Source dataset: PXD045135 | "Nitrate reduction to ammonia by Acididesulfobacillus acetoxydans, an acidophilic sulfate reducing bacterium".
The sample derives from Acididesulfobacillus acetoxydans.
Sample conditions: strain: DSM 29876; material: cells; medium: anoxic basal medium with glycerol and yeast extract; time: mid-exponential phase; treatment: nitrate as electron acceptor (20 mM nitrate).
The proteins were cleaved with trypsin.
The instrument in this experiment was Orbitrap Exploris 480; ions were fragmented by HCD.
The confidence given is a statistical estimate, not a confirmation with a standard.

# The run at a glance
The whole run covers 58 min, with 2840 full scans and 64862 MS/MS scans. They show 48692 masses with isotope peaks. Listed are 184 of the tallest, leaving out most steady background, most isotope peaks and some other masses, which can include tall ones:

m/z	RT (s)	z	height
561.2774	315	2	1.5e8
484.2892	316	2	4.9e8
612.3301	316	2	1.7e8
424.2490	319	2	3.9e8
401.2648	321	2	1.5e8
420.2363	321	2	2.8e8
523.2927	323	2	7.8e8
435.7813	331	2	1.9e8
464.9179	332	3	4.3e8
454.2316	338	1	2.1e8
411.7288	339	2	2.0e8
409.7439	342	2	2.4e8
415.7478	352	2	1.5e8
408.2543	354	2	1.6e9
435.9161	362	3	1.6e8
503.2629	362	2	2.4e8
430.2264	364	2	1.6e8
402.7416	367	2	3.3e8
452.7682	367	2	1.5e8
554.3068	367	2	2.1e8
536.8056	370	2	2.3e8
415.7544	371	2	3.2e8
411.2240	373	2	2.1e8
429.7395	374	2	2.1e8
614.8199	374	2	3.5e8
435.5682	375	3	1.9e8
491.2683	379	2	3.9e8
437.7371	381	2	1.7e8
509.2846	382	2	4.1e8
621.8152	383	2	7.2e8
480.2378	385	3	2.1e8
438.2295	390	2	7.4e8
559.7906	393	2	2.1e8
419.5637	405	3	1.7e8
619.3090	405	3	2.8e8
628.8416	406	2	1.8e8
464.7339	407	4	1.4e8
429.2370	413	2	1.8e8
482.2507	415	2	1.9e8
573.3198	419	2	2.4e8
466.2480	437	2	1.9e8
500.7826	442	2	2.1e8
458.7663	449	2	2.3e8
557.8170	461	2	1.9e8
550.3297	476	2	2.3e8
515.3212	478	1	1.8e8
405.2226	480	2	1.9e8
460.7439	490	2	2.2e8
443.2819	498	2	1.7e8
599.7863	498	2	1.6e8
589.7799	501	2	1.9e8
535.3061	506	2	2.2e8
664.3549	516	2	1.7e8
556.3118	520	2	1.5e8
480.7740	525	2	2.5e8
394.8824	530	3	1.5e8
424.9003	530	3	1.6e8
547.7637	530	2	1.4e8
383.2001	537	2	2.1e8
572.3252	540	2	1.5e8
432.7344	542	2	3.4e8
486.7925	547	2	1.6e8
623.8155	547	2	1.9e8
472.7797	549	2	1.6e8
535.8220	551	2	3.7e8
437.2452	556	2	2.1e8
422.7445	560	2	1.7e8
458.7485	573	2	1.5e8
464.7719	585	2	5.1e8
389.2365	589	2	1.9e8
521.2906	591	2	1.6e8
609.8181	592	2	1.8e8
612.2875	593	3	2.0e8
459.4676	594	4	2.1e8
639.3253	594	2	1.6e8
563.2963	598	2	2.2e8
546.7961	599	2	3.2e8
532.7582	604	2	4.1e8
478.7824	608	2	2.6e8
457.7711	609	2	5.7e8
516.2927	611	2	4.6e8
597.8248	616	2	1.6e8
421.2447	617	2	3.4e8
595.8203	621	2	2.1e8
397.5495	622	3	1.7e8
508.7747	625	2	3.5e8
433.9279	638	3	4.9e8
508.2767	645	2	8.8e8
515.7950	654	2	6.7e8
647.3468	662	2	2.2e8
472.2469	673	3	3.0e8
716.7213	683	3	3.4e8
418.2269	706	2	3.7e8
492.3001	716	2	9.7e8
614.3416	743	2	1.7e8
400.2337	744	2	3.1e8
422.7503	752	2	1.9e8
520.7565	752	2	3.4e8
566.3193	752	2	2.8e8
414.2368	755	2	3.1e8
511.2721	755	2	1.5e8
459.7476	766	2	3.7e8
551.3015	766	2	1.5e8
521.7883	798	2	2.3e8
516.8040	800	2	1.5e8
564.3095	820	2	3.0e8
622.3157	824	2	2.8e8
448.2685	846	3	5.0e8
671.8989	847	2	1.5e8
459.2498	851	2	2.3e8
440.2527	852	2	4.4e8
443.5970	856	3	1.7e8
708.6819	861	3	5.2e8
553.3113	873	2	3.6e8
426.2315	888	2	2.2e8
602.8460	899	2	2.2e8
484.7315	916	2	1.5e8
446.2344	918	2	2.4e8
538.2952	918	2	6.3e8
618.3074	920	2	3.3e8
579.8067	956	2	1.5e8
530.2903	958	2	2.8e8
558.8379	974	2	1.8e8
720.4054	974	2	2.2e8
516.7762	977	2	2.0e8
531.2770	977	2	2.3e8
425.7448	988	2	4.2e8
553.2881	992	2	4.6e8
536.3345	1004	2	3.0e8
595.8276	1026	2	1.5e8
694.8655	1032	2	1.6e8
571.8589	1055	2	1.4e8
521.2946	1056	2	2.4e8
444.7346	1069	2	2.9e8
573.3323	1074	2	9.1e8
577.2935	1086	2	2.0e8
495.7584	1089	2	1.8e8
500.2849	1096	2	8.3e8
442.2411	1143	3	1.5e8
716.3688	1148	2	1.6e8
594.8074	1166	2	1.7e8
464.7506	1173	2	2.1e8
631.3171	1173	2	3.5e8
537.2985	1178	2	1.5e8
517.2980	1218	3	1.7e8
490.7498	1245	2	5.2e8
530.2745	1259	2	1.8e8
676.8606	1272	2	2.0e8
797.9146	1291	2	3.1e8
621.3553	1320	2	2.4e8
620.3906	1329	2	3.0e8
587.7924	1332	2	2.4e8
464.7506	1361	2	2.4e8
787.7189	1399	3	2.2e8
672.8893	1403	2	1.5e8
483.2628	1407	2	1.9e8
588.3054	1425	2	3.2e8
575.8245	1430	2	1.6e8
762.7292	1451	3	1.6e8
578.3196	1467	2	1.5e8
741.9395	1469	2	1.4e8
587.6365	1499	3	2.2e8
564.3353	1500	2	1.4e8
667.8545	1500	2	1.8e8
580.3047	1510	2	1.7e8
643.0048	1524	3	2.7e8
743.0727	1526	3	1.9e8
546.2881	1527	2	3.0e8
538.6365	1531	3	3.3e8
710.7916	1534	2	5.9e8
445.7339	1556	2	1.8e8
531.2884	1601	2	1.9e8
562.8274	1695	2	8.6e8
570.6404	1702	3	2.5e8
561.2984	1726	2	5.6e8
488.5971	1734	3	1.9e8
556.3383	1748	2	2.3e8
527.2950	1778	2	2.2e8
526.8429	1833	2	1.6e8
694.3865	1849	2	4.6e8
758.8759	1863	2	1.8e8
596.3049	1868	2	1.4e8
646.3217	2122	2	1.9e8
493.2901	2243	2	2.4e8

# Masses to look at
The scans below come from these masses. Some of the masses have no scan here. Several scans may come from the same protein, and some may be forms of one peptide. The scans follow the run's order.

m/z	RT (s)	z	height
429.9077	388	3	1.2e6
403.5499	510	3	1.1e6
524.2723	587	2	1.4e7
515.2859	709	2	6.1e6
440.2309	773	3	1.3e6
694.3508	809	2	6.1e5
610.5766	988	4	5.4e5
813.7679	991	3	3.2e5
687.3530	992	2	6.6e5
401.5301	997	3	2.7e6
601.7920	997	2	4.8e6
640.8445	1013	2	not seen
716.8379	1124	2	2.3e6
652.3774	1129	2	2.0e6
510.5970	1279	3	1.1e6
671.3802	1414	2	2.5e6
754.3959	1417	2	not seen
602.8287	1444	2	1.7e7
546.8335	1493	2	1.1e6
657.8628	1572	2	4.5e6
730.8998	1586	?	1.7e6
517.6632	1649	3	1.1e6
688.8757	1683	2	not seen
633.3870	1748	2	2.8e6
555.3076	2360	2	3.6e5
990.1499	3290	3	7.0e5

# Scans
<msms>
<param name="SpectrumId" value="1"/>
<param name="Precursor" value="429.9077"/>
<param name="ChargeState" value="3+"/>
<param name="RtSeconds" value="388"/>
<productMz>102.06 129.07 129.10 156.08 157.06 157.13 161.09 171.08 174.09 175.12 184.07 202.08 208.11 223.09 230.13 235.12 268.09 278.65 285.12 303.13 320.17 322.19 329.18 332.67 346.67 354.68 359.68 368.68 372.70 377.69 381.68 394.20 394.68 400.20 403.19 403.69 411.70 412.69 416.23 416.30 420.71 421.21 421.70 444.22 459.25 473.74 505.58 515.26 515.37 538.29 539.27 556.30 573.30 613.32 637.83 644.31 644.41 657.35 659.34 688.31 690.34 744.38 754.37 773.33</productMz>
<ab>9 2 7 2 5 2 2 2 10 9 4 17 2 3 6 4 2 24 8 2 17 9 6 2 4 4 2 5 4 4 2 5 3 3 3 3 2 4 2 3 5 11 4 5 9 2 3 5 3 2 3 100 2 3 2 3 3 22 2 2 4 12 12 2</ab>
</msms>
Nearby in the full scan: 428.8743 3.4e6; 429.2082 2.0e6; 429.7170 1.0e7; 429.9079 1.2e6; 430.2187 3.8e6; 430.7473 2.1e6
Rank 1: RGTEAEEVIRK (fairly high)
Protein: Guanylate kinase (gmk, A0A8S0VYA9)
Fragment ions:
- 102.06: immonium E
- 129.10: y1-H2O
- 416.23: a4
- 416.30: y3
- 444.22: b4
- 515.26: b5
- 515.37: y4
- 644.31: b6
- 644.41: y5
Probable second peptide in the scan: NSTPHFR (2+, m/z 429.72): y1 175.12, b2 202.08, b3 303.13, y2 322.19, y3 459.25, y4 556.30, y5 657.35, y6 744.38

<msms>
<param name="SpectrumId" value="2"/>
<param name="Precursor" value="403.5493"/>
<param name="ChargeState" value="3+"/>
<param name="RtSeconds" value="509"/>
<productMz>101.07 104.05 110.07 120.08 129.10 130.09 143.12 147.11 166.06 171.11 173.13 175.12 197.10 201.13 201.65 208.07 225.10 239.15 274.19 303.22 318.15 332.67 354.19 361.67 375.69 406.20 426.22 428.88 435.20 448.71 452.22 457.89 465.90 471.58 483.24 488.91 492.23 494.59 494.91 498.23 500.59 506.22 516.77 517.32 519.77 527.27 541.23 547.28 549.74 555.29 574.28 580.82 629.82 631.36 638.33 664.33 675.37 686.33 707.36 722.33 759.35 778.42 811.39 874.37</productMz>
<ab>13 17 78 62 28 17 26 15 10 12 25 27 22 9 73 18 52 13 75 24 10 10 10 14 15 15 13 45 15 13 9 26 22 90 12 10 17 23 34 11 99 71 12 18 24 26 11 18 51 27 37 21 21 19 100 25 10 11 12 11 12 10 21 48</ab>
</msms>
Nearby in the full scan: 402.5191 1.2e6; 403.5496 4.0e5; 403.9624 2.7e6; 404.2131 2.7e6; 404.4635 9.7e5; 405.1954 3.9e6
Rank 1: VAGGIFHTHNR (high)
Protein: Cobalt-precorrin-5B C(1)-methyltransferase (cbiD, A0A8S0WZD1)
Fragment ions:
- 110.07: immonium H
- 120.08: immonium F
- 143.12: a2
- 171.11: b2
- 175.12: y1
- 332.67: y5^2+
- 406.20: y6^2+
- 426.22: y3
- 519.77: y9^2+
- 527.27: y4
- 555.29: y10^2+
- 664.33: y5
- 811.39: y6

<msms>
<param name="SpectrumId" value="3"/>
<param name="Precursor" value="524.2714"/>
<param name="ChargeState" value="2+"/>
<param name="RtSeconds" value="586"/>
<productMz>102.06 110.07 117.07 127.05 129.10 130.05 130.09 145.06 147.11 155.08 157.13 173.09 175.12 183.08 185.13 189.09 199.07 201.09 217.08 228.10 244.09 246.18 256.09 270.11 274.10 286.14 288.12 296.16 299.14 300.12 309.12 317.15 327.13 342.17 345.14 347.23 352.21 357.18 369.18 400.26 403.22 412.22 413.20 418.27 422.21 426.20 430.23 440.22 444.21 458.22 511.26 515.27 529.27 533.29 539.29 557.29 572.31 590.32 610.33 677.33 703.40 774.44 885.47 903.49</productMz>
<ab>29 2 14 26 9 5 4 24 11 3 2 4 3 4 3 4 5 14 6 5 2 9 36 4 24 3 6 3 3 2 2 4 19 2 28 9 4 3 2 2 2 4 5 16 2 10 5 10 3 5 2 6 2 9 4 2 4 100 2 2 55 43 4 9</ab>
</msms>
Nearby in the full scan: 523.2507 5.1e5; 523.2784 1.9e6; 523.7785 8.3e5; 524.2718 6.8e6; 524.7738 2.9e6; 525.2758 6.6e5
Rank 1: GSEALGDATVK (high)
Protein: 2-isopropylmalate synthase (leuA, A0A8S0XXB5)
Fragment ions:
- 102.06: immonium E
- 117.07: a2
- 127.05: b2-H2O
- 129.10: y1-H2O
- 130.09: y1-NH3
- 145.06: b2
- 147.11: y1
- 155.08: internal-AT-H2O
- 157.13: internal-AL-CO
- 173.09: internal-AT
- 183.08: internal-EA-H2O
- 185.13: internal-AL
- 189.09: internal-SE-CO
- 199.07: internal-SE-H2O
- 201.09: internal-EA
- 217.08: internal-SE
- 244.09: internal-GDA
- 246.18: y2
- 256.09: b3-H2O
- 270.11: internal-SEA-H2O
- 274.10: b3
- 286.14: internal-LGD
- 288.12: internal-SEA
- 317.15: a4
- 327.13: b4-H2O
- 345.14: b4
- 347.23: y3
- 352.21: y7^2+
- 357.18: internal-ALGD
- 400.26: y4-H2O
- 418.27: y4
- 430.23: a5
- 440.22: b5-H2O
- 458.22: b5
- 515.27: precursor-H2O^2+
- 533.29: y5
- 572.31: y6-H2O
- 590.32: y6
- 703.40: y7
- 774.44: y8
- 885.47: y9-H2O
- 903.49: y9

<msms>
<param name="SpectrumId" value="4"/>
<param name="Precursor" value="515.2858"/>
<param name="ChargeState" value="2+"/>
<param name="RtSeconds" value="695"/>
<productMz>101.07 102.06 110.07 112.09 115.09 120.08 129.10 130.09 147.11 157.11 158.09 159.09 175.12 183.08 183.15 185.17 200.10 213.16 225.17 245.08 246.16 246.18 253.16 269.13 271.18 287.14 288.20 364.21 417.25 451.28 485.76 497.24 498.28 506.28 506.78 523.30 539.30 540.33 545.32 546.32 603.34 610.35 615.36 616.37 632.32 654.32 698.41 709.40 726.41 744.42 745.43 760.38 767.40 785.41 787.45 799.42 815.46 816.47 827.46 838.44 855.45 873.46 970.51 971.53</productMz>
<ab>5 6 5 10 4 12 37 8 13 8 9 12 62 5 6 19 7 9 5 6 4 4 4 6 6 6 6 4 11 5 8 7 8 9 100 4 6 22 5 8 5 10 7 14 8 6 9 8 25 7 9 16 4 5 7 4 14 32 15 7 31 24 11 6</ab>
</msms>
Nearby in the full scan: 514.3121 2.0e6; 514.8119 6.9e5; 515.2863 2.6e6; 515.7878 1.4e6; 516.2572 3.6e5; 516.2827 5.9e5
Rank 1: RIQAAWER (high)
Protein: PUA domain protein (DEACI_1932, A0A8S0W341)
Fragment ions:
- 101.07: immonium Q
- 102.06: immonium E
- 112.09: immonium R-NH3
- 157.11: y1-H2O
- 158.09: y1-NH3
- 159.09: immonium W
- 175.12: y1
- 200.10: internal-QA
- 253.16: b2-NH3
- 287.14: y2-NH3
- 451.28: b4-H2O
- 506.28: precursor-H2O^2+
- 506.78: precursor-NH3^2+
- 523.30: b5-NH3
- 540.33: b5
- 632.32: y5
- 726.41: b6
- 760.38: y6
- 827.46: a7
- 855.45: b7
- 873.46: y7

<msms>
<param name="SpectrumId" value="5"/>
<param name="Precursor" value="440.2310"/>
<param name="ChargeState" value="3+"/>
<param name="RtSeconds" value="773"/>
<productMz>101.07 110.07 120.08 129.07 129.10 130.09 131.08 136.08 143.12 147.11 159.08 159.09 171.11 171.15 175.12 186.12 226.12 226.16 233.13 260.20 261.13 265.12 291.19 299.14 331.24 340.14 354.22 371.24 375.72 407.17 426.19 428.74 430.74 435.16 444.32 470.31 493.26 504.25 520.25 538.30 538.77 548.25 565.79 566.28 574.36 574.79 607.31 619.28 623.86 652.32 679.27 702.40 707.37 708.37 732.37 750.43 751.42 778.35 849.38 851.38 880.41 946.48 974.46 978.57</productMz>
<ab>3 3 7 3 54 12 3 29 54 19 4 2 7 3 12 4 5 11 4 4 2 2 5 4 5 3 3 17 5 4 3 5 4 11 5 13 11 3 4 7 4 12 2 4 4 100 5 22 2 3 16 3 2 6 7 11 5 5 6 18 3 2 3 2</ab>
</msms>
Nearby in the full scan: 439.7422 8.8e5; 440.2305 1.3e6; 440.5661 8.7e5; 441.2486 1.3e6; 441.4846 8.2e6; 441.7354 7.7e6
Rank 1: GIYERDDVPVR (high)
Protein: PUA domain protein (DEACI_1932, A0A8S0W341)
Fragment ions:
- 136.08: immonium Y
- 143.12: a2
- 171.11: b2
- 175.12: y1
- 186.12: y3^2+
- 354.22: y3-NH3
- 371.24: y3
- 428.74: y7^2+
- 470.31: y4
- 493.26: y8^2+
- 565.79: y9-H2O^2+
- 566.28: y9-NH3^2+
- 574.79: y9^2+
- 849.38: b7

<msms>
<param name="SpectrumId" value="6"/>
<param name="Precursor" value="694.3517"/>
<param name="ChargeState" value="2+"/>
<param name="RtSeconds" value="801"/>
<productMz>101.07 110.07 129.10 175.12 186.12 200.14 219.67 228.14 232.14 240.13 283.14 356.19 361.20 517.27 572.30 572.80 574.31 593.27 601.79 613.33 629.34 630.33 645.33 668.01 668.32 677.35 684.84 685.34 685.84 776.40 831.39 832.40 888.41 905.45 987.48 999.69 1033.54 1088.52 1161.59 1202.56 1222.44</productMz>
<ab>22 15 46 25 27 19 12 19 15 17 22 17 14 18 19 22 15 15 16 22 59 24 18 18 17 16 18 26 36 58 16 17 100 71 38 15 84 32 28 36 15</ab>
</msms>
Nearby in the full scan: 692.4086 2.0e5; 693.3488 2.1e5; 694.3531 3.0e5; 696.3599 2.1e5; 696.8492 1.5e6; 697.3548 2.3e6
Rank 1: GKNTVGGEHFWR (high)
Protein: Bacterial extracellular solute-binding protein, family 5, conserved site (DEACI_0594, A0A8S0W1U8)
Fragment ions:
- 110.07: immonium H
- 175.12: y1
- 186.12: b2
- 283.14: b3-NH3
- 361.20: y2
- 593.27: y10-NH3^2+
- 601.79: y10^2+
- 645.33: y4
- 685.34: precursor-H2O^2+
- 685.84: precursor-NH3^2+
- 831.39: y6
- 888.41: y7
- 987.48: y8
- 1088.52: y9
- 1202.56: y10

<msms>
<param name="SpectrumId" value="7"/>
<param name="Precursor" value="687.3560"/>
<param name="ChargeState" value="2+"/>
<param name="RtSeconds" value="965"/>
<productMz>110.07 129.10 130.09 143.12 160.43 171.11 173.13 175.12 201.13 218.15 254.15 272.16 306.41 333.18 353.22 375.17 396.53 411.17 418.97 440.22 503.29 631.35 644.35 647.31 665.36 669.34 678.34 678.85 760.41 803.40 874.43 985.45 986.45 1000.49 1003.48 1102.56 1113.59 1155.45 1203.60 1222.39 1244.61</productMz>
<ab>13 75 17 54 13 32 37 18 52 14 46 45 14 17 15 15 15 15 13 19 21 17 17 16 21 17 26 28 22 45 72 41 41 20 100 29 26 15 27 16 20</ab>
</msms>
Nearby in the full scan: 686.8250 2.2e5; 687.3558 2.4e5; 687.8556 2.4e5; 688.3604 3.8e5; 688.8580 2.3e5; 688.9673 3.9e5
Rank 1: GITVEADGQAVDAK (high)
Protein: PUA domain protein (DEACI_1932, A0A8S0W341)
Fragment ions:
- 129.10: y1-H2O
- 130.09: y1-NH3
- 143.12: a2
- 171.11: b2
- 201.13: y2-NH3
- 254.15: b3-H2O
- 272.16: b3
- 333.18: y3
- 353.22: b4-H2O
- 503.29: y5
- 631.35: y6
- 678.34: precursor-H2O^2+
- 678.85: precursor-H2O^2+ iso1
- 803.40: y8
- 874.43: y9
- 986.45: y10-NH3
- 1003.48: y10
- 1102.56: y11
- 1203.60: y12

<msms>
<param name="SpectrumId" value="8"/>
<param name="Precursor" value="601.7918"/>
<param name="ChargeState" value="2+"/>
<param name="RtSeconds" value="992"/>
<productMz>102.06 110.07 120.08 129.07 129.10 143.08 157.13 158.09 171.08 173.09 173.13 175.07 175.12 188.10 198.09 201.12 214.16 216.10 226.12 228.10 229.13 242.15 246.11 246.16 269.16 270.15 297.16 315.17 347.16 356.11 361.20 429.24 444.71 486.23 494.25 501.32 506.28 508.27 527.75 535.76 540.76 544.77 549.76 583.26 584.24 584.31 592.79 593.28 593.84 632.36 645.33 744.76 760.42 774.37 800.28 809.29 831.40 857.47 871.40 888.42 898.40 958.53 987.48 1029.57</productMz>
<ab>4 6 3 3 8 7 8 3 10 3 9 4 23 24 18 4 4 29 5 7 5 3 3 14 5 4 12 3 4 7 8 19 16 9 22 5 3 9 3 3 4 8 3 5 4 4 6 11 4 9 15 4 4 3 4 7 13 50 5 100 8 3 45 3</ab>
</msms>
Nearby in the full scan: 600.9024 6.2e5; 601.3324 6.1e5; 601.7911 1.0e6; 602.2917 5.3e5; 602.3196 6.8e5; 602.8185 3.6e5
Relative to scan 6, the neutral mass is about 185.12 Da lighter. Recurring here: that scan's y1, y2, y4, y6, y7 and y8.
Rank 1: NTVGGEHFWR (high)
Protein: Bacterial extracellular solute-binding protein, family 5, conserved site (DEACI_0594, A0A8S0W1U8)
Fragment ions:
- 102.06: immonium E
- 110.07: immonium H
- 120.08: immonium F
- 158.09: y1-NH3
- 173.13: internal-TV-CO
- 175.12: y1
- 188.10: a2
- 198.09: b2-H2O
- 201.12: internal-TV
- 216.10: b2
- 297.16: b3-H2O
- 315.17: b3
- 361.20: y2
- 444.71: y7^2+
- 494.25: y8^2+
- 508.27: y3
- 535.76: y9-H2O^2+
- 544.77: y9^2+
- 593.28: precursor-NH3^2+
- 645.33: y4
- 774.37: y5
- 831.40: y6
- 871.40: y7-NH3
- 888.42: y7
- 987.48: y8

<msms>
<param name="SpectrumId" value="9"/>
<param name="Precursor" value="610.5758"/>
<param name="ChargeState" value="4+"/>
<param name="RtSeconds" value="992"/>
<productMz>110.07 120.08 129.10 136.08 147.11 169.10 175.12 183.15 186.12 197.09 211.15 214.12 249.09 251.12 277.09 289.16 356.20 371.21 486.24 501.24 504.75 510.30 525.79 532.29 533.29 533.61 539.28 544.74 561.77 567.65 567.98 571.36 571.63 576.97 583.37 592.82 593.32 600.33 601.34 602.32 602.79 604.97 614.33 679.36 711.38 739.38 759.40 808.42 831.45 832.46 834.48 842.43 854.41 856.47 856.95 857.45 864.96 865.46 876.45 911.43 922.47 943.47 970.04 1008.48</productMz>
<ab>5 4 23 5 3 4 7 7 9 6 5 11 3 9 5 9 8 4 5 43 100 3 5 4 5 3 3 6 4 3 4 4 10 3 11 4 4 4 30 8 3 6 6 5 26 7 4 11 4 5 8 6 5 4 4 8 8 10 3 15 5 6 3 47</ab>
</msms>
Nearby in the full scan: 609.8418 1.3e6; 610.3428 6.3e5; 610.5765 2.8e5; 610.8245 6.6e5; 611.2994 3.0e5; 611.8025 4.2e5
Rank 1: KTEAEKTGPEKTTVDIPLPDGGR (fairly high)
Protein: Cobalt-precorrin-5B C(1)-methyltransferase (cbiD, A0A8S0WZD1)
Fragment ions:
- 175.12: y1
- 251.12: y5^2+
- 289.16: y3
- 356.20: y7^2+
- 501.24: y5
- 532.29: y15^3+
- 539.28: b15^3+
- 576.97: b16^3+
- 600.33: b11^2+
- 614.33: y6
- 711.38: y7
- 808.42: b15^2+
- 864.96: b16^2+
- 865.46: b16^2+ iso1
- 922.47: y9-NH3
- 970.04: b18^2+
Probable second peptide in the scan: VNPGDGAFYGPK (2+, m/z 611.30): y1 147.11, b2 214.12, y7 739.38, y8 854.41, y9 911.43, y10 1008.48

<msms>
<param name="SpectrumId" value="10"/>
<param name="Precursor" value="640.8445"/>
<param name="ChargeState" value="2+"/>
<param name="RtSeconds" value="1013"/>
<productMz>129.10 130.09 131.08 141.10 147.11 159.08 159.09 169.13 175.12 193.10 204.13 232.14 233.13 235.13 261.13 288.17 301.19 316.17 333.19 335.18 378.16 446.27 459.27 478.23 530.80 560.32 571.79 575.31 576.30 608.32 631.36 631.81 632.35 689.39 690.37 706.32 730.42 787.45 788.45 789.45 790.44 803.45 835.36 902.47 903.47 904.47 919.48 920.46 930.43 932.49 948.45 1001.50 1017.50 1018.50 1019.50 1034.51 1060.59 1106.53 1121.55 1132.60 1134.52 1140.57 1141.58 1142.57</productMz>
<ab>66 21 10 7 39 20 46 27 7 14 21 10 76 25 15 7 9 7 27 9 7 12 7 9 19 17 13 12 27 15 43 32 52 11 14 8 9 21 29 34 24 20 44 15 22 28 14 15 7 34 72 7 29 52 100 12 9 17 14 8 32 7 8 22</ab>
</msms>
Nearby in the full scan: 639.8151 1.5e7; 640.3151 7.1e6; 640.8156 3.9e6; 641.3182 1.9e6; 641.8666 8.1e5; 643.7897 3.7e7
Rank 1: GYKEINLQGMK (fairly high)
Protein: PUA domain protein (DEACI_1932, A0A8S0W341)
Fragment ions:
- 129.10: y1-H2O
- 130.09: y1-NH3
- 147.11: y1
- 193.10: a2
- 261.13: y2-NH3
- 335.18: y3
- 478.23: b4
- 530.80: y9^2+
- 690.37: y6
- 803.45: y7
- 932.49: y8
- 1060.59: y9
Probable second peptide in the scan: M(ox)IDDGVATNLGR (2+, m/z 639.31): y1 175.12, y2 232.14, y4 459.27, y5 560.32, y6 631.36, y8 787.45, y9 902.47, y10 1017.50

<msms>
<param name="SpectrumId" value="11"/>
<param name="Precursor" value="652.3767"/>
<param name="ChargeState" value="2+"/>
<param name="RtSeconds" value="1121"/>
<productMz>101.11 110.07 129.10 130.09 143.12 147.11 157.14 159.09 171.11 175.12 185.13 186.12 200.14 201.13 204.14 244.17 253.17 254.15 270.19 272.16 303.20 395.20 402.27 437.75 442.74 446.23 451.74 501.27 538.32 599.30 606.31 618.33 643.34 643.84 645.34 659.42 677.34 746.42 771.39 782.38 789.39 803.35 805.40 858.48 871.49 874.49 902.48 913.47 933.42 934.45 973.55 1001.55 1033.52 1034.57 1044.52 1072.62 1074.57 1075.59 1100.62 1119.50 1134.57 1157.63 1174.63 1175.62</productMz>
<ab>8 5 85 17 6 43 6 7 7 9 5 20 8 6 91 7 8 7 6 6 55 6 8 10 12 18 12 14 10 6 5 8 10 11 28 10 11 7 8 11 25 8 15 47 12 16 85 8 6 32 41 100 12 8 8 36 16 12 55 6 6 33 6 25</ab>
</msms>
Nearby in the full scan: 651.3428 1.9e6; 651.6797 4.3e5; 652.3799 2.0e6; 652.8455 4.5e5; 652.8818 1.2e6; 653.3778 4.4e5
Rank 1: LRYPDGSLVVGK (high)
Protein: 2-isopropylmalate synthase (leuA, A0A8S0XXB5)
Fragment ions:
- 101.11: immonium K
- 129.10: y1-H2O
- 130.09: y1-NH3
- 147.11: y1
- 186.12: y2-H2O
- 201.13: internal-SL
- 204.14: y2
- 253.17: b2-NH3
- 270.19: b2
- 303.20: y3
- 395.20: b7^2+
- 402.27: y4
- 442.74: b8-H2O^2+
- 451.74: b8^2+
- 501.27: b9^2+
- 645.34: b5
- 659.42: y7
- 771.39: b7-H2O
- 789.39: b7
- 871.49: y9
- 902.48: b8
- 973.55: a9
- 1001.55: b9
- 1034.57: y10
- 1072.62: a10
- 1100.62: b10
Probable second peptide in the scan: GLTVEQAQAMTR (2+, m/z 652.84): b2 171.11, y1 175.12, b3 272.16, y5 606.31, y6 677.34, y7 805.40, y8 934.45, y9 1033.52, y10 1134.57

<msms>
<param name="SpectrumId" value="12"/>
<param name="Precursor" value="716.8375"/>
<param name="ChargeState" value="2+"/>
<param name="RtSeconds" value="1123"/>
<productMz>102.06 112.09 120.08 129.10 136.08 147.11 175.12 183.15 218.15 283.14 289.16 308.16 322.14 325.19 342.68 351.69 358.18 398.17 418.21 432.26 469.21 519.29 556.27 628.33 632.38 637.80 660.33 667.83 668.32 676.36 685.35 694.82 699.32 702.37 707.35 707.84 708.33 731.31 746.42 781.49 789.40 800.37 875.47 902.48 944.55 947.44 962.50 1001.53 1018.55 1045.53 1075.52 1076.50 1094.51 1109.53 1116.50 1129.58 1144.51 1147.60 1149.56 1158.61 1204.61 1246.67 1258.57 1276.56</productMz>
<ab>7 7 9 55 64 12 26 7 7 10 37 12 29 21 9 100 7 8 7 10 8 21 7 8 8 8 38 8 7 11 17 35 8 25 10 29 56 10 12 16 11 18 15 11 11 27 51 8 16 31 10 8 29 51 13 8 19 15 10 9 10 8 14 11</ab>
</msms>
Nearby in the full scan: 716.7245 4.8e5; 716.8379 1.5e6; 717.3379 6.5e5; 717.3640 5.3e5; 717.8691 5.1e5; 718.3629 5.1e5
Rank 1: TGYFFDQRENR (high)
Protein: PUA domain protein (DEACI_1932, A0A8S0W341)
Fragment ions:
- 102.06: immonium E
- 112.09: immonium R-NH3
- 120.08: immonium F
- 136.08: immonium Y
- 175.12: y1
- 289.16: y2
- 322.14: b3
- 342.68: y5-H2O^2+
- 351.69: y5^2+
- 418.21: y3
- 469.21: b4
- 556.27: y8^2+
- 637.80: y9^2+
- 685.35: y5-NH3
- 702.37: y5
- 707.84: precursor-H2O^2+
- 708.33: precursor-NH3^2+
- 731.31: b6
- 800.37: y6-NH3
- 947.44: y7-NH3
- 1094.51: y8-NH3
- 1144.51: b9
- 1258.57: b10
Probable second peptide in the scan: NPIM(ox)SENISGLSR (2+, m/z 717.36): b3 325.19, y4 432.26, y5 519.29, y6 632.38, y7 746.42, y8 875.47, y9 962.50, y10 1109.53

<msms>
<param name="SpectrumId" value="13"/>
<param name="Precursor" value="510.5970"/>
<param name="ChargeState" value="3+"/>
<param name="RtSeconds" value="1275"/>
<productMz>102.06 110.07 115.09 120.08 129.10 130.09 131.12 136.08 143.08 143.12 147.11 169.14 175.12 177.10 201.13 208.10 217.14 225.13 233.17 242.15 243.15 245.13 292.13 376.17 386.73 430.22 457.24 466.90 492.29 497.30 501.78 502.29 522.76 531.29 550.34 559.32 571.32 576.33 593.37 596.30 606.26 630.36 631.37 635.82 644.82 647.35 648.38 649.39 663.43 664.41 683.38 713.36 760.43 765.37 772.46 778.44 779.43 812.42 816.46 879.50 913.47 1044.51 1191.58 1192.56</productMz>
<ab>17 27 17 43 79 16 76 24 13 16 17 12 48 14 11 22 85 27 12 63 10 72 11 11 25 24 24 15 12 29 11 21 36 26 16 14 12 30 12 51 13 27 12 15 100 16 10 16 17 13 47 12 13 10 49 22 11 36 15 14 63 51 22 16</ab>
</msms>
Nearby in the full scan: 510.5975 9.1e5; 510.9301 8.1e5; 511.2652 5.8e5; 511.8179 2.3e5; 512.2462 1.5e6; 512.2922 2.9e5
Rank 1: LQPFMTEWGHKR (high)
Protein: PUA domain protein (DEACI_1932, A0A8S0W341)
Fragment ions:
- 102.06: immonium E
- 110.07: immonium H
- 120.08: immonium F
- 175.12: y1
- 225.13: b2-NH3
- 242.15: b2
- 376.17: internal-PFM
- 430.22: y10^3+
- 457.24: y7^2+
- 497.30: y4
- 522.76: y8^2+
- 596.30: y9^2+
- 606.26: internal-PFMTE
- 635.82: y10-H2O^2+
- 644.82: y10^2+
- 683.38: y5
- 812.42: y6
- 913.47: y7
- 1044.51: y8
- 1191.58: y9

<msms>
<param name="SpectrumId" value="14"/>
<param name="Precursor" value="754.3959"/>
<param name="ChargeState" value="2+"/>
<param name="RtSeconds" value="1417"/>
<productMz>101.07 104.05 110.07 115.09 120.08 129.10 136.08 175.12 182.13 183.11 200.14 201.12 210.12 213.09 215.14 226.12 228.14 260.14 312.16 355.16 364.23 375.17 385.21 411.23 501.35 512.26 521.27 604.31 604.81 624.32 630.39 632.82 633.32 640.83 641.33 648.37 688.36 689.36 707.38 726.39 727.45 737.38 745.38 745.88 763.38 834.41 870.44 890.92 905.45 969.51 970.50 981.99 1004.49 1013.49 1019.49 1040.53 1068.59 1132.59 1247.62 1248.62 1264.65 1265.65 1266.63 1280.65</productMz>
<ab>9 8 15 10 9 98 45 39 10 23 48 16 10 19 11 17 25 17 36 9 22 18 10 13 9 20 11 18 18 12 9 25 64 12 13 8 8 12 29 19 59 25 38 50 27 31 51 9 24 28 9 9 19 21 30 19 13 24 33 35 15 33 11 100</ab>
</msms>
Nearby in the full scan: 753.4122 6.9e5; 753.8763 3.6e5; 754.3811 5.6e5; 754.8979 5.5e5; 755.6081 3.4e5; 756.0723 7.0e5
Rank 1: QVPDVVYSVSATSR (fairly high)
Protein: Guanylate kinase (gmk, A0A8S0VYA9)
Fragment ions:
- 101.07: a1
- 136.08: immonium Y
- 175.12: y1
- 200.14: a2
- 210.12: b2-H2O
- 228.14: b2
- 312.16: internal-VPD
- 411.23: internal-VPDV
- 521.27: y5
- 640.83: y12^2+
- 641.33: y12^2+ iso1
- 689.36: y7-H2O
- 707.38: y7
- 745.88: precursor-NH3^2+
- 870.44: y8
- 969.51: y9
- 970.50: b9-NH3
- 1280.65: y12
Probable second peptide in the scan: MKDLNAASVEAAMR (2+, m/z 753.87): b2 260.14, b3 375.17, y7 763.38, y9 905.45, y11 1132.59, y12 1247.62

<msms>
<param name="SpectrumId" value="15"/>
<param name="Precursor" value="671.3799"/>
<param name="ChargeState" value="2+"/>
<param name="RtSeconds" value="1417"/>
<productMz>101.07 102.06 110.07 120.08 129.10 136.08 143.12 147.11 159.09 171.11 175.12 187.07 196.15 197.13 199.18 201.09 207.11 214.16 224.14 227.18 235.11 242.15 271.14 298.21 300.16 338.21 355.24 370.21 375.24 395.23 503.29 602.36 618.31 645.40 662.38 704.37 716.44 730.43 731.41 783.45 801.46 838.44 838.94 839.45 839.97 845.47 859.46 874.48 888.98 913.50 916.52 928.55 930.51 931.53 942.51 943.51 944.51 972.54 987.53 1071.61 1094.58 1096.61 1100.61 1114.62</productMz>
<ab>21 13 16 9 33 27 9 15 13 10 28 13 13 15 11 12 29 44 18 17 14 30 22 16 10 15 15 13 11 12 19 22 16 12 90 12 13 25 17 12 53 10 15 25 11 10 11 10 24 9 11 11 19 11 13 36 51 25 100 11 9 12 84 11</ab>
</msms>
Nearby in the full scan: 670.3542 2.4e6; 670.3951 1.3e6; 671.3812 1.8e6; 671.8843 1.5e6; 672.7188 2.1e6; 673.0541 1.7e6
Rank 1: QLLGEAQVQSLR (high)
Protein: Protein-Npi-phosphohistidine-sugar phosphotransferase (DEACI_3470, A0A8S0WA05)
Fragment ions:
- 101.07: a1
- 102.06: immonium E
- 143.12: internal-LG-CO
- 171.11: internal-LG
- 175.12: y1
- 199.18: internal-LL-CO
- 201.09: internal-EA
- 214.16: a2
- 224.14: b2-H2O
- 227.18: internal-LL
- 242.15: b2
- 300.16: internal-LGE
- 338.21: b3-NH3
- 355.24: b3
- 375.24: y3
- 395.23: b4-NH3
- 503.29: y4
- 602.36: y5
- 662.38: precursor-H2O^2+
- 730.43: y6
- 783.45: y7-H2O
- 801.46: y7
- 930.51: y8
- 987.53: y9
- 1100.61: y10
Probable second peptide in the scan: ADVLKAQGLAEAEAVEAKAK (3+, m/z 671.38): y1 147.11, b2 187.07, y7 716.44, y8 845.47, y9 916.52, b11 1096.61

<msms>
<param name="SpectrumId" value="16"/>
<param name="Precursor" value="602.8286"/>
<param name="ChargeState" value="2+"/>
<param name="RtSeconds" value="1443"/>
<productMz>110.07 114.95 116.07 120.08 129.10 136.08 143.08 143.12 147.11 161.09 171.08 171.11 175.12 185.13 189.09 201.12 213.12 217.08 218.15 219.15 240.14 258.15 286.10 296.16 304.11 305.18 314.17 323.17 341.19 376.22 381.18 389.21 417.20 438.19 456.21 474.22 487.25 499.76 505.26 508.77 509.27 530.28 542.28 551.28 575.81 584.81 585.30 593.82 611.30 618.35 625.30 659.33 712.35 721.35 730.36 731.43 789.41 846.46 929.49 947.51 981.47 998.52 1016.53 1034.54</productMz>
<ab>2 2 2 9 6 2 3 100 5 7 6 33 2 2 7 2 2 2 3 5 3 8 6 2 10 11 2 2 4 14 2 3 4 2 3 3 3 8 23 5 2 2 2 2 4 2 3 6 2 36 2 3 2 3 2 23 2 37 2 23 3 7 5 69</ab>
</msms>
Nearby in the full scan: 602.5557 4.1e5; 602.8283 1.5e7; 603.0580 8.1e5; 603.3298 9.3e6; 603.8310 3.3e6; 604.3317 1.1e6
Rank 1: GISTDILEASAK (high)
Protein: 2-isopropylmalate synthase (leuA, A0A8S0XXB5)
Fragment ions:
- 129.10: y1-H2O
- 143.12: a2
- 147.11: y1
- 161.09: internal-ST-CO
- 171.08: internal-ST-H2O
- 171.11: b2
- 189.09: internal-ST
- 201.12: y2-NH3
- 217.08: internal-TD
- 218.15: y2
- 240.14: b3-H2O
- 258.15: b3
- 286.10: internal-STD-H2O
- 296.16: internal-LEA-H2O
- 304.11: internal-STD
- 305.18: y3
- 314.17: internal-LEA
- 341.19: b4-H2O
- 376.22: y4
- 417.20: internal-ISTD
- 456.21: b5-H2O
- 474.22: b5
- 487.25: y5-H2O
- 505.26: y5
- 508.77: y10-H2O^2+
- 509.27: y10-NH3^2+
- 593.82: precursor-H2O^2+
- 618.35: y6
- 731.43: y7
- 846.46: y8
- 929.49: y9-H2O
- 947.51: y9
- 1016.53: y10-H2O
- 1034.54: y10

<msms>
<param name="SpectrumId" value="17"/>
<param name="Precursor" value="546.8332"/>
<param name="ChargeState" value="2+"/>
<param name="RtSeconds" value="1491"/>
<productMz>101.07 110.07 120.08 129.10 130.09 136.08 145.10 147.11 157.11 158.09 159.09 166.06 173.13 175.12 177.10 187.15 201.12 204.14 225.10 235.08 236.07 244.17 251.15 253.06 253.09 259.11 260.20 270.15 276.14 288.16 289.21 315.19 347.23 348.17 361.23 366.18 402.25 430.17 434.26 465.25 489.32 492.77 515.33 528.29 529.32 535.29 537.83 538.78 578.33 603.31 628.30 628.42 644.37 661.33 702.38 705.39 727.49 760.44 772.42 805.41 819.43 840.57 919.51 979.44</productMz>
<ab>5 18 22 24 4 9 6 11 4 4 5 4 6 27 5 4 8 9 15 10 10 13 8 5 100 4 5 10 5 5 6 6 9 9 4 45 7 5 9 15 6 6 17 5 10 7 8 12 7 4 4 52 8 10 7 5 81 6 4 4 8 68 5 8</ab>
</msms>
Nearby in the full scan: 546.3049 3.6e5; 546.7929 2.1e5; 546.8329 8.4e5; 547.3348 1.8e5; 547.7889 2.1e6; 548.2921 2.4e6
Rank 1: DHLVLLLNR (high)
Protein: Bacterial extracellular solute-binding protein, family 5, conserved site (DEACI_0594, A0A8S0W1U8)
Fragment ions:
- 110.07: immonium H
- 157.11: y1-H2O
- 158.09: y1-NH3
- 175.12: y1
- 225.10: a2
- 235.08: b2-H2O
- 251.15: internal-HL
- 253.09: b2
- 348.17: b3-H2O
- 366.18: b3
- 402.25: y3
- 465.25: b4
- 489.32: y8^2+
- 515.33: y4
- 537.83: precursor-H2O^2+
- 578.33: b5
- 628.42: y5
- 727.49: y6
- 840.57: y7

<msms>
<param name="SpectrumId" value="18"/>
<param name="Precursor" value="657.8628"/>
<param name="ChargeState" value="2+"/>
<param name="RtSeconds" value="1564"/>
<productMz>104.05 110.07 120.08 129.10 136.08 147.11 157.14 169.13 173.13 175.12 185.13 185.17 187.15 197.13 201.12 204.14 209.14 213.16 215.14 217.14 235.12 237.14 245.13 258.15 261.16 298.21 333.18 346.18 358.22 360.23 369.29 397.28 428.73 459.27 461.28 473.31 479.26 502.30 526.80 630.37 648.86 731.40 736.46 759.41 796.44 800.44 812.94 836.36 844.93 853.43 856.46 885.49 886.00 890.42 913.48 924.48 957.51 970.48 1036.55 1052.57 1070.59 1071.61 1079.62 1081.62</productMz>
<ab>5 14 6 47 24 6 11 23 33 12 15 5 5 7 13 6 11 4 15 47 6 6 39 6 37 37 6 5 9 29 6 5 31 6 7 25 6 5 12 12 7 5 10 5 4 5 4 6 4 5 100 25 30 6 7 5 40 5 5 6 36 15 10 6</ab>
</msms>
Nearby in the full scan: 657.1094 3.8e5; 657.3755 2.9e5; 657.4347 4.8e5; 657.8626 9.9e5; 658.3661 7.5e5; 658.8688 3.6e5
Rank 1: LMLTPEQVVER (high)
Protein: 2-isopropylmalate synthase (leuA, A0A8S0XXB5)
Fragment ions:
- 104.05: immonium M
- 175.12: y1
- 217.14: a2
- 245.13: b2
- 346.18: internal-MLT
- 358.22: b3
- 428.73: y7^2+
- 459.27: b4
- 479.26: y8^2+
- 502.30: y4
- 526.80: y9-H2O^2+
- 630.37: y5
- 648.86: precursor-H2O^2+
- 759.41: y6
- 856.46: y7
- 957.51: y8
- 1052.57: y9-H2O
- 1070.59: y9

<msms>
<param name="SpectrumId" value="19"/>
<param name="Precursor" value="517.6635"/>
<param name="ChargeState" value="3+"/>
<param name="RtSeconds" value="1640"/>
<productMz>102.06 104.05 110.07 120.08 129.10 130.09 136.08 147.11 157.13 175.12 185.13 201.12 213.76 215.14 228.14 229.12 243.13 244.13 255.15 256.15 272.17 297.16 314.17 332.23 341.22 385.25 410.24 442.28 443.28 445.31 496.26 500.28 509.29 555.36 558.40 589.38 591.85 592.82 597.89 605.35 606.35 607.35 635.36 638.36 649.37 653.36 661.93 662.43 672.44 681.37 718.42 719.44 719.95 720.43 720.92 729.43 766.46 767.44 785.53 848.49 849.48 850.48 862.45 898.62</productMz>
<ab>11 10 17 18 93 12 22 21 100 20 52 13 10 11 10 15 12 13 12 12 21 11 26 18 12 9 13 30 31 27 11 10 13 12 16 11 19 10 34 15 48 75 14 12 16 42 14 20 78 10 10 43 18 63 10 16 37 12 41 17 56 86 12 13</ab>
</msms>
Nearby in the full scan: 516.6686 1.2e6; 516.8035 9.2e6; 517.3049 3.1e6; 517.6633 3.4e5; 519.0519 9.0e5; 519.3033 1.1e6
Rank 1: LDKPAQLLNLLGKK (high)
Protein: Protein-Npi-phosphohistidine-sugar phosphotransferase (DEACI_3470, A0A8S0WA05)
Fragment ions:
- 129.10: y1-H2O
- 130.09: y1-NH3
- 147.11: y1
- 201.12: a2
- 229.12: b2
- 297.16: internal-PAQ
- 332.23: y3
- 341.22: internal-LLN
- 410.24: internal-PAQL
- 445.31: y4
- 558.40: y5
- 589.38: y11-NH3^2+
- 597.89: y11^2+
- 635.36: b6-H2O
- 653.36: b6
- 661.93: y12^2+
- 662.43: y12^2+ iso1
- 672.44: y6
- 719.44: y13^2+
- 766.46: b7
- 785.53: y7
- 898.62: y8
Probable second peptide in the scan: ALELYGIPR (2+, m/z 516.30): y1 175.12, b2 185.13, y2 272.17, b3 314.17, y4 442.28, y5 605.35, y6 718.42

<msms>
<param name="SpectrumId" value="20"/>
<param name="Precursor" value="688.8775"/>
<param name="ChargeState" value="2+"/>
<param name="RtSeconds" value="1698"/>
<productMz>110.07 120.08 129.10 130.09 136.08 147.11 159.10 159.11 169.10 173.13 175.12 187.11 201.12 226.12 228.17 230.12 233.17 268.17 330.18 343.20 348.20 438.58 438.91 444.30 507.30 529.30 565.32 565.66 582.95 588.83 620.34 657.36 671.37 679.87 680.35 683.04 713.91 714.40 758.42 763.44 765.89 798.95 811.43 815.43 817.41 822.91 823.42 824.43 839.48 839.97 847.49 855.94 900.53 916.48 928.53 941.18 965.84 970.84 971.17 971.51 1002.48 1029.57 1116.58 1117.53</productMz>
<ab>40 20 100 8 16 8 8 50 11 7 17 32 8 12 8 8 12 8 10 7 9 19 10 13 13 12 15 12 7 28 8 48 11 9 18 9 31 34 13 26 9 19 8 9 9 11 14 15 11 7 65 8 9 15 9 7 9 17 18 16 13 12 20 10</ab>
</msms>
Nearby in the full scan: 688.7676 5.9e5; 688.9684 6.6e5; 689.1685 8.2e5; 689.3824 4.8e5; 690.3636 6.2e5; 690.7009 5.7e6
Rank 1: FLSLVQDAAVDAK (fairly high)
Protein: PUA domain protein (DEACI_1932, A0A8S0W341)
Fragment ions:
- 120.08: immonium F
- 129.10: y1-H2O
- 130.09: y1-NH3
- 147.11: y1
- 201.12: y2-NH3
- 233.17: a2
- 330.18: b3-H2O
- 348.20: b3
- 671.37: b6-NH3
- 679.87: precursor-H2O^2+
- 680.35: precursor-NH3^2+
- 817.41: y8
- 916.48: y9
- 1029.57: y10
- 1116.58: y11

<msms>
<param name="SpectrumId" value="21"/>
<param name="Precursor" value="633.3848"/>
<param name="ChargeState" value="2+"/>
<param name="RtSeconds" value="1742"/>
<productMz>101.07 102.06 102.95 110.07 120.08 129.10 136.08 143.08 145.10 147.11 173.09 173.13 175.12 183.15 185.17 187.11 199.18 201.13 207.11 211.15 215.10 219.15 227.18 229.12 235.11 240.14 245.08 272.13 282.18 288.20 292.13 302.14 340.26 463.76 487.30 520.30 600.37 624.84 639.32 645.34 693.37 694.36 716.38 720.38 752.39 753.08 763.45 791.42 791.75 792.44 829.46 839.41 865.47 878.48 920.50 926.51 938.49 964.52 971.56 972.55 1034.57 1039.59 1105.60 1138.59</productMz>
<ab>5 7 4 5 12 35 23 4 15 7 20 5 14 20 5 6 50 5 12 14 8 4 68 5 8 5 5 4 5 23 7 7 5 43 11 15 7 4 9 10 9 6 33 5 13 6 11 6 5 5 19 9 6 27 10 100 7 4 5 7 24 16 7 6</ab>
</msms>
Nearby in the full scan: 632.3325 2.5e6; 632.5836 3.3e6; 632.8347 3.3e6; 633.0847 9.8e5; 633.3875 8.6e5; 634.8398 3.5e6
Rank 1: LILPIANQDLR (high)
Protein: Cobalt-precorrin-5B C(1)-methyltransferase (cbiD, A0A8S0WZD1)
Fragment ions:
- 101.07: immonium Q
- 175.12: y1
- 183.15: internal-LP-CO
- 199.18: a2
- 201.13: internal-DL-CO
- 211.15: internal-LP
- 227.18: b2
- 229.12: internal-DL
- 282.18: internal-PIA
- 288.20: y2
- 340.26: b3
- 463.76: y8^2+
- 520.30: y9^2+
- 639.32: internal-PIANQD
- 645.34: y5
- 716.38: y6
- 829.46: y7
- 926.51: y8
- 1039.59: y9

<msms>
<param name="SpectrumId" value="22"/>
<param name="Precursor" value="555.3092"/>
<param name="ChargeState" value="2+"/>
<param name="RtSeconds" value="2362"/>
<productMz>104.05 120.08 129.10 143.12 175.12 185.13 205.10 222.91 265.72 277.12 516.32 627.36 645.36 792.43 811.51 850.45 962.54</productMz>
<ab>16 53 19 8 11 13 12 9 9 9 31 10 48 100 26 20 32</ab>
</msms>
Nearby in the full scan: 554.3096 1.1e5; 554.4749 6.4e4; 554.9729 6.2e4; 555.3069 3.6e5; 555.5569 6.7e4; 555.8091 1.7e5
Rank 1: FGIFEVLER (high)
Protein: PUA domain protein (DEACI_1932, A0A8S0W341)
Fragment ions:
- 120.08: immonium F
- 175.12: y1
- 205.10: b2
- 277.12: internal-FE
- 516.32: y4
- 627.36: y5-H2O
- 645.36: y5
- 792.43: y6
- 962.54: y8

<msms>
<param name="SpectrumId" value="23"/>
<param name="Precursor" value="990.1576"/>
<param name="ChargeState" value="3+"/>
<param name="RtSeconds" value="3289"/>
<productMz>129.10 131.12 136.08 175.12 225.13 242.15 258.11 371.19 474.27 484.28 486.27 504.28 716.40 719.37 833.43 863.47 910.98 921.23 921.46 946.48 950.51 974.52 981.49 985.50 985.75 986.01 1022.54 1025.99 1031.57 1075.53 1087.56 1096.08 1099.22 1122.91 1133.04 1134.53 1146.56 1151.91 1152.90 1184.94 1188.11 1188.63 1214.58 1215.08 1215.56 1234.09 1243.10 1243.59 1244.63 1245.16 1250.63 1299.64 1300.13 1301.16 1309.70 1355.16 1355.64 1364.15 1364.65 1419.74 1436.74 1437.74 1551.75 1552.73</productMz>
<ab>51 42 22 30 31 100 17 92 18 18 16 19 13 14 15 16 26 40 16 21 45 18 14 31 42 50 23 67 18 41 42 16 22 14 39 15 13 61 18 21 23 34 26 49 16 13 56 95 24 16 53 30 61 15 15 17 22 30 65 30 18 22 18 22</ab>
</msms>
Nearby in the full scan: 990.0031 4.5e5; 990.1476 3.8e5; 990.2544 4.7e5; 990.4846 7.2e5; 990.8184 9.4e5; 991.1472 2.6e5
Rank 1: LQELGYDVAGEELDSVYHSFLELADR (high)
Protein: 2-isopropylmalate synthase (leuA, A0A8S0XXB5)
Fragment ions:
- 136.08: immonium Y
- 175.12: y1
- 225.13: b2-NH3
- 242.15: b2
- 258.11: internal-QE
- 371.19: b3
- 474.27: y4
- 484.28: b4
- 716.40: y6
- 863.47: y7
- 950.51: y8
- 981.49: y17-H2O^2+
- 1025.99: y18^2+
- 1075.53: y19^2+
- 1087.56: y9
- 1133.04: y20^2+
- 1214.58: y21^2+
- 1215.08: y21^2+ iso1
- 1234.09: y22-H2O^2+
- 1243.10: y22^2+
- 1250.63: y10
- 1299.64: y23^2+
- 1355.16: y24-H2O^2+
- 1355.64: y24-NH3^2+
- 1364.15: y24^2+
- 1364.65: y24^2+ iso1
- 1436.74: y12
- 1437.74: y12 iso1
- 1551.75: y13

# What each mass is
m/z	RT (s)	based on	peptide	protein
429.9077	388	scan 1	RGTEAEEVIRK	gmk
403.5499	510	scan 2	VAGGIFHTHNR	cbiD
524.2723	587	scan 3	GSEALGDATVK	leuA
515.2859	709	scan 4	RIQAAWER	PUA domain protein (A0A8S0W341)
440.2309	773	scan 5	GIYERDDVPVR	PUA domain protein (A0A8S0W341)
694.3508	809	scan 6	GKNTVGGEHFWR	Bacterial extracellular solute-binding protein, family 5, conserved site (A0A8S0W1U8)
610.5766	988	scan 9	KTEAEKTGPEKTTVDIPLPDGGR	cbiD
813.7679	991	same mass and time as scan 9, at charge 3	KTEAEKTGPEKTTVDIPLPDGGR	cbiD
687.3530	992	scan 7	GITVEADGQAVDAK	PUA domain protein (A0A8S0W341)
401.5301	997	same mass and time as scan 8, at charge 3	NTVGGEHFWR	Bacterial extracellular solute-binding protein, family 5, conserved site (A0A8S0W1U8)
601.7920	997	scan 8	NTVGGEHFWR	Bacterial extracellular solute-binding protein, family 5, conserved site (A0A8S0W1U8)
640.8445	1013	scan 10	GYKEINLQGMK	PUA domain protein (A0A8S0W341)
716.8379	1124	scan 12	TGYFFDQRENR	PUA domain protein (A0A8S0W341)
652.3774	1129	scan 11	LRYPDGSLVVGK	leuA
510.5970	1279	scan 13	LQPFMTEWGHKR	PUA domain protein (A0A8S0W341)
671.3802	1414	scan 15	QLLGEAQVQSLR	Protein-Npi-phosphohistidine-sugar phosphotransferase (A0A8S0WA05)
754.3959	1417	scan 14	QVPDVVYSVSATSR	gmk
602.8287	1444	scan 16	GISTDILEASAK	leuA
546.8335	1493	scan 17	DHLVLLLNR	Bacterial extracellular solute-binding protein, family 5, conserved site (A0A8S0W1U8)
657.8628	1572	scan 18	LMLTPEQVVER	leuA
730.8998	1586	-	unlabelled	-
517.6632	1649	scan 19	LDKPAQLLNLLGKK	Protein-Npi-phosphohistidine-sugar phosphotransferase (A0A8S0WA05)
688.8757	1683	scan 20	FLSLVQDAAVDAK	PUA domain protein (A0A8S0W341)
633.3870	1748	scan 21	LILPIANQDLR	cbiD
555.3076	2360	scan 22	FGIFEVLER	PUA domain protein (A0A8S0W341)
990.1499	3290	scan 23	LQELGYDVAGEELDSVYHSFLELADR	leuA

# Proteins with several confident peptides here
- Scans 1 and 14: 2 peptides of Guanylate kinase (gmk, A0A8S0VYA9). These scans cover residues 40-53 and 149-159 of its 213 residues.
- Scans 2, 9 and 21: 3 peptides of Cobalt-precorrin-5B C(1)-methyltransferase (cbiD, A0A8S0WZD1). These scans cover residues 71-104 and 307-317 of its 418 residues.
- Scans 3, 11, 16, 18 and 23: 5 peptides of 2-isopropylmalate synthase (leuA, A0A8S0XXB5). These scans cover residues 110-120, 340-365 and 454-488 of its 505 residues.
- Scans 4, 5, 7, 10, 12, 13, 20 and 22: 8 peptides of PUA domain protein (DEACI_1932, A0A8S0W341). These scans cover residues 82-89, 150-160, 199-209, 212-237, 343-353, 375-387 and 416-424 of its 425 residues.
- Scans 6, 8 and 17: 3 peptides of Bacterial extracellular solute-binding protein, family 5, conserved site (DEACI_0594, A0A8S0W1U8). These scans cover residues 93-101 and 211-222 of its 248 residues.
- Scans 15 and 19: 2 peptides of Protein-Npi-phosphohistidine-sugar phosphotransferase (DEACI_3470, A0A8S0WA05). These scans cover residues 569-580 and 619-632 of its 700 residues.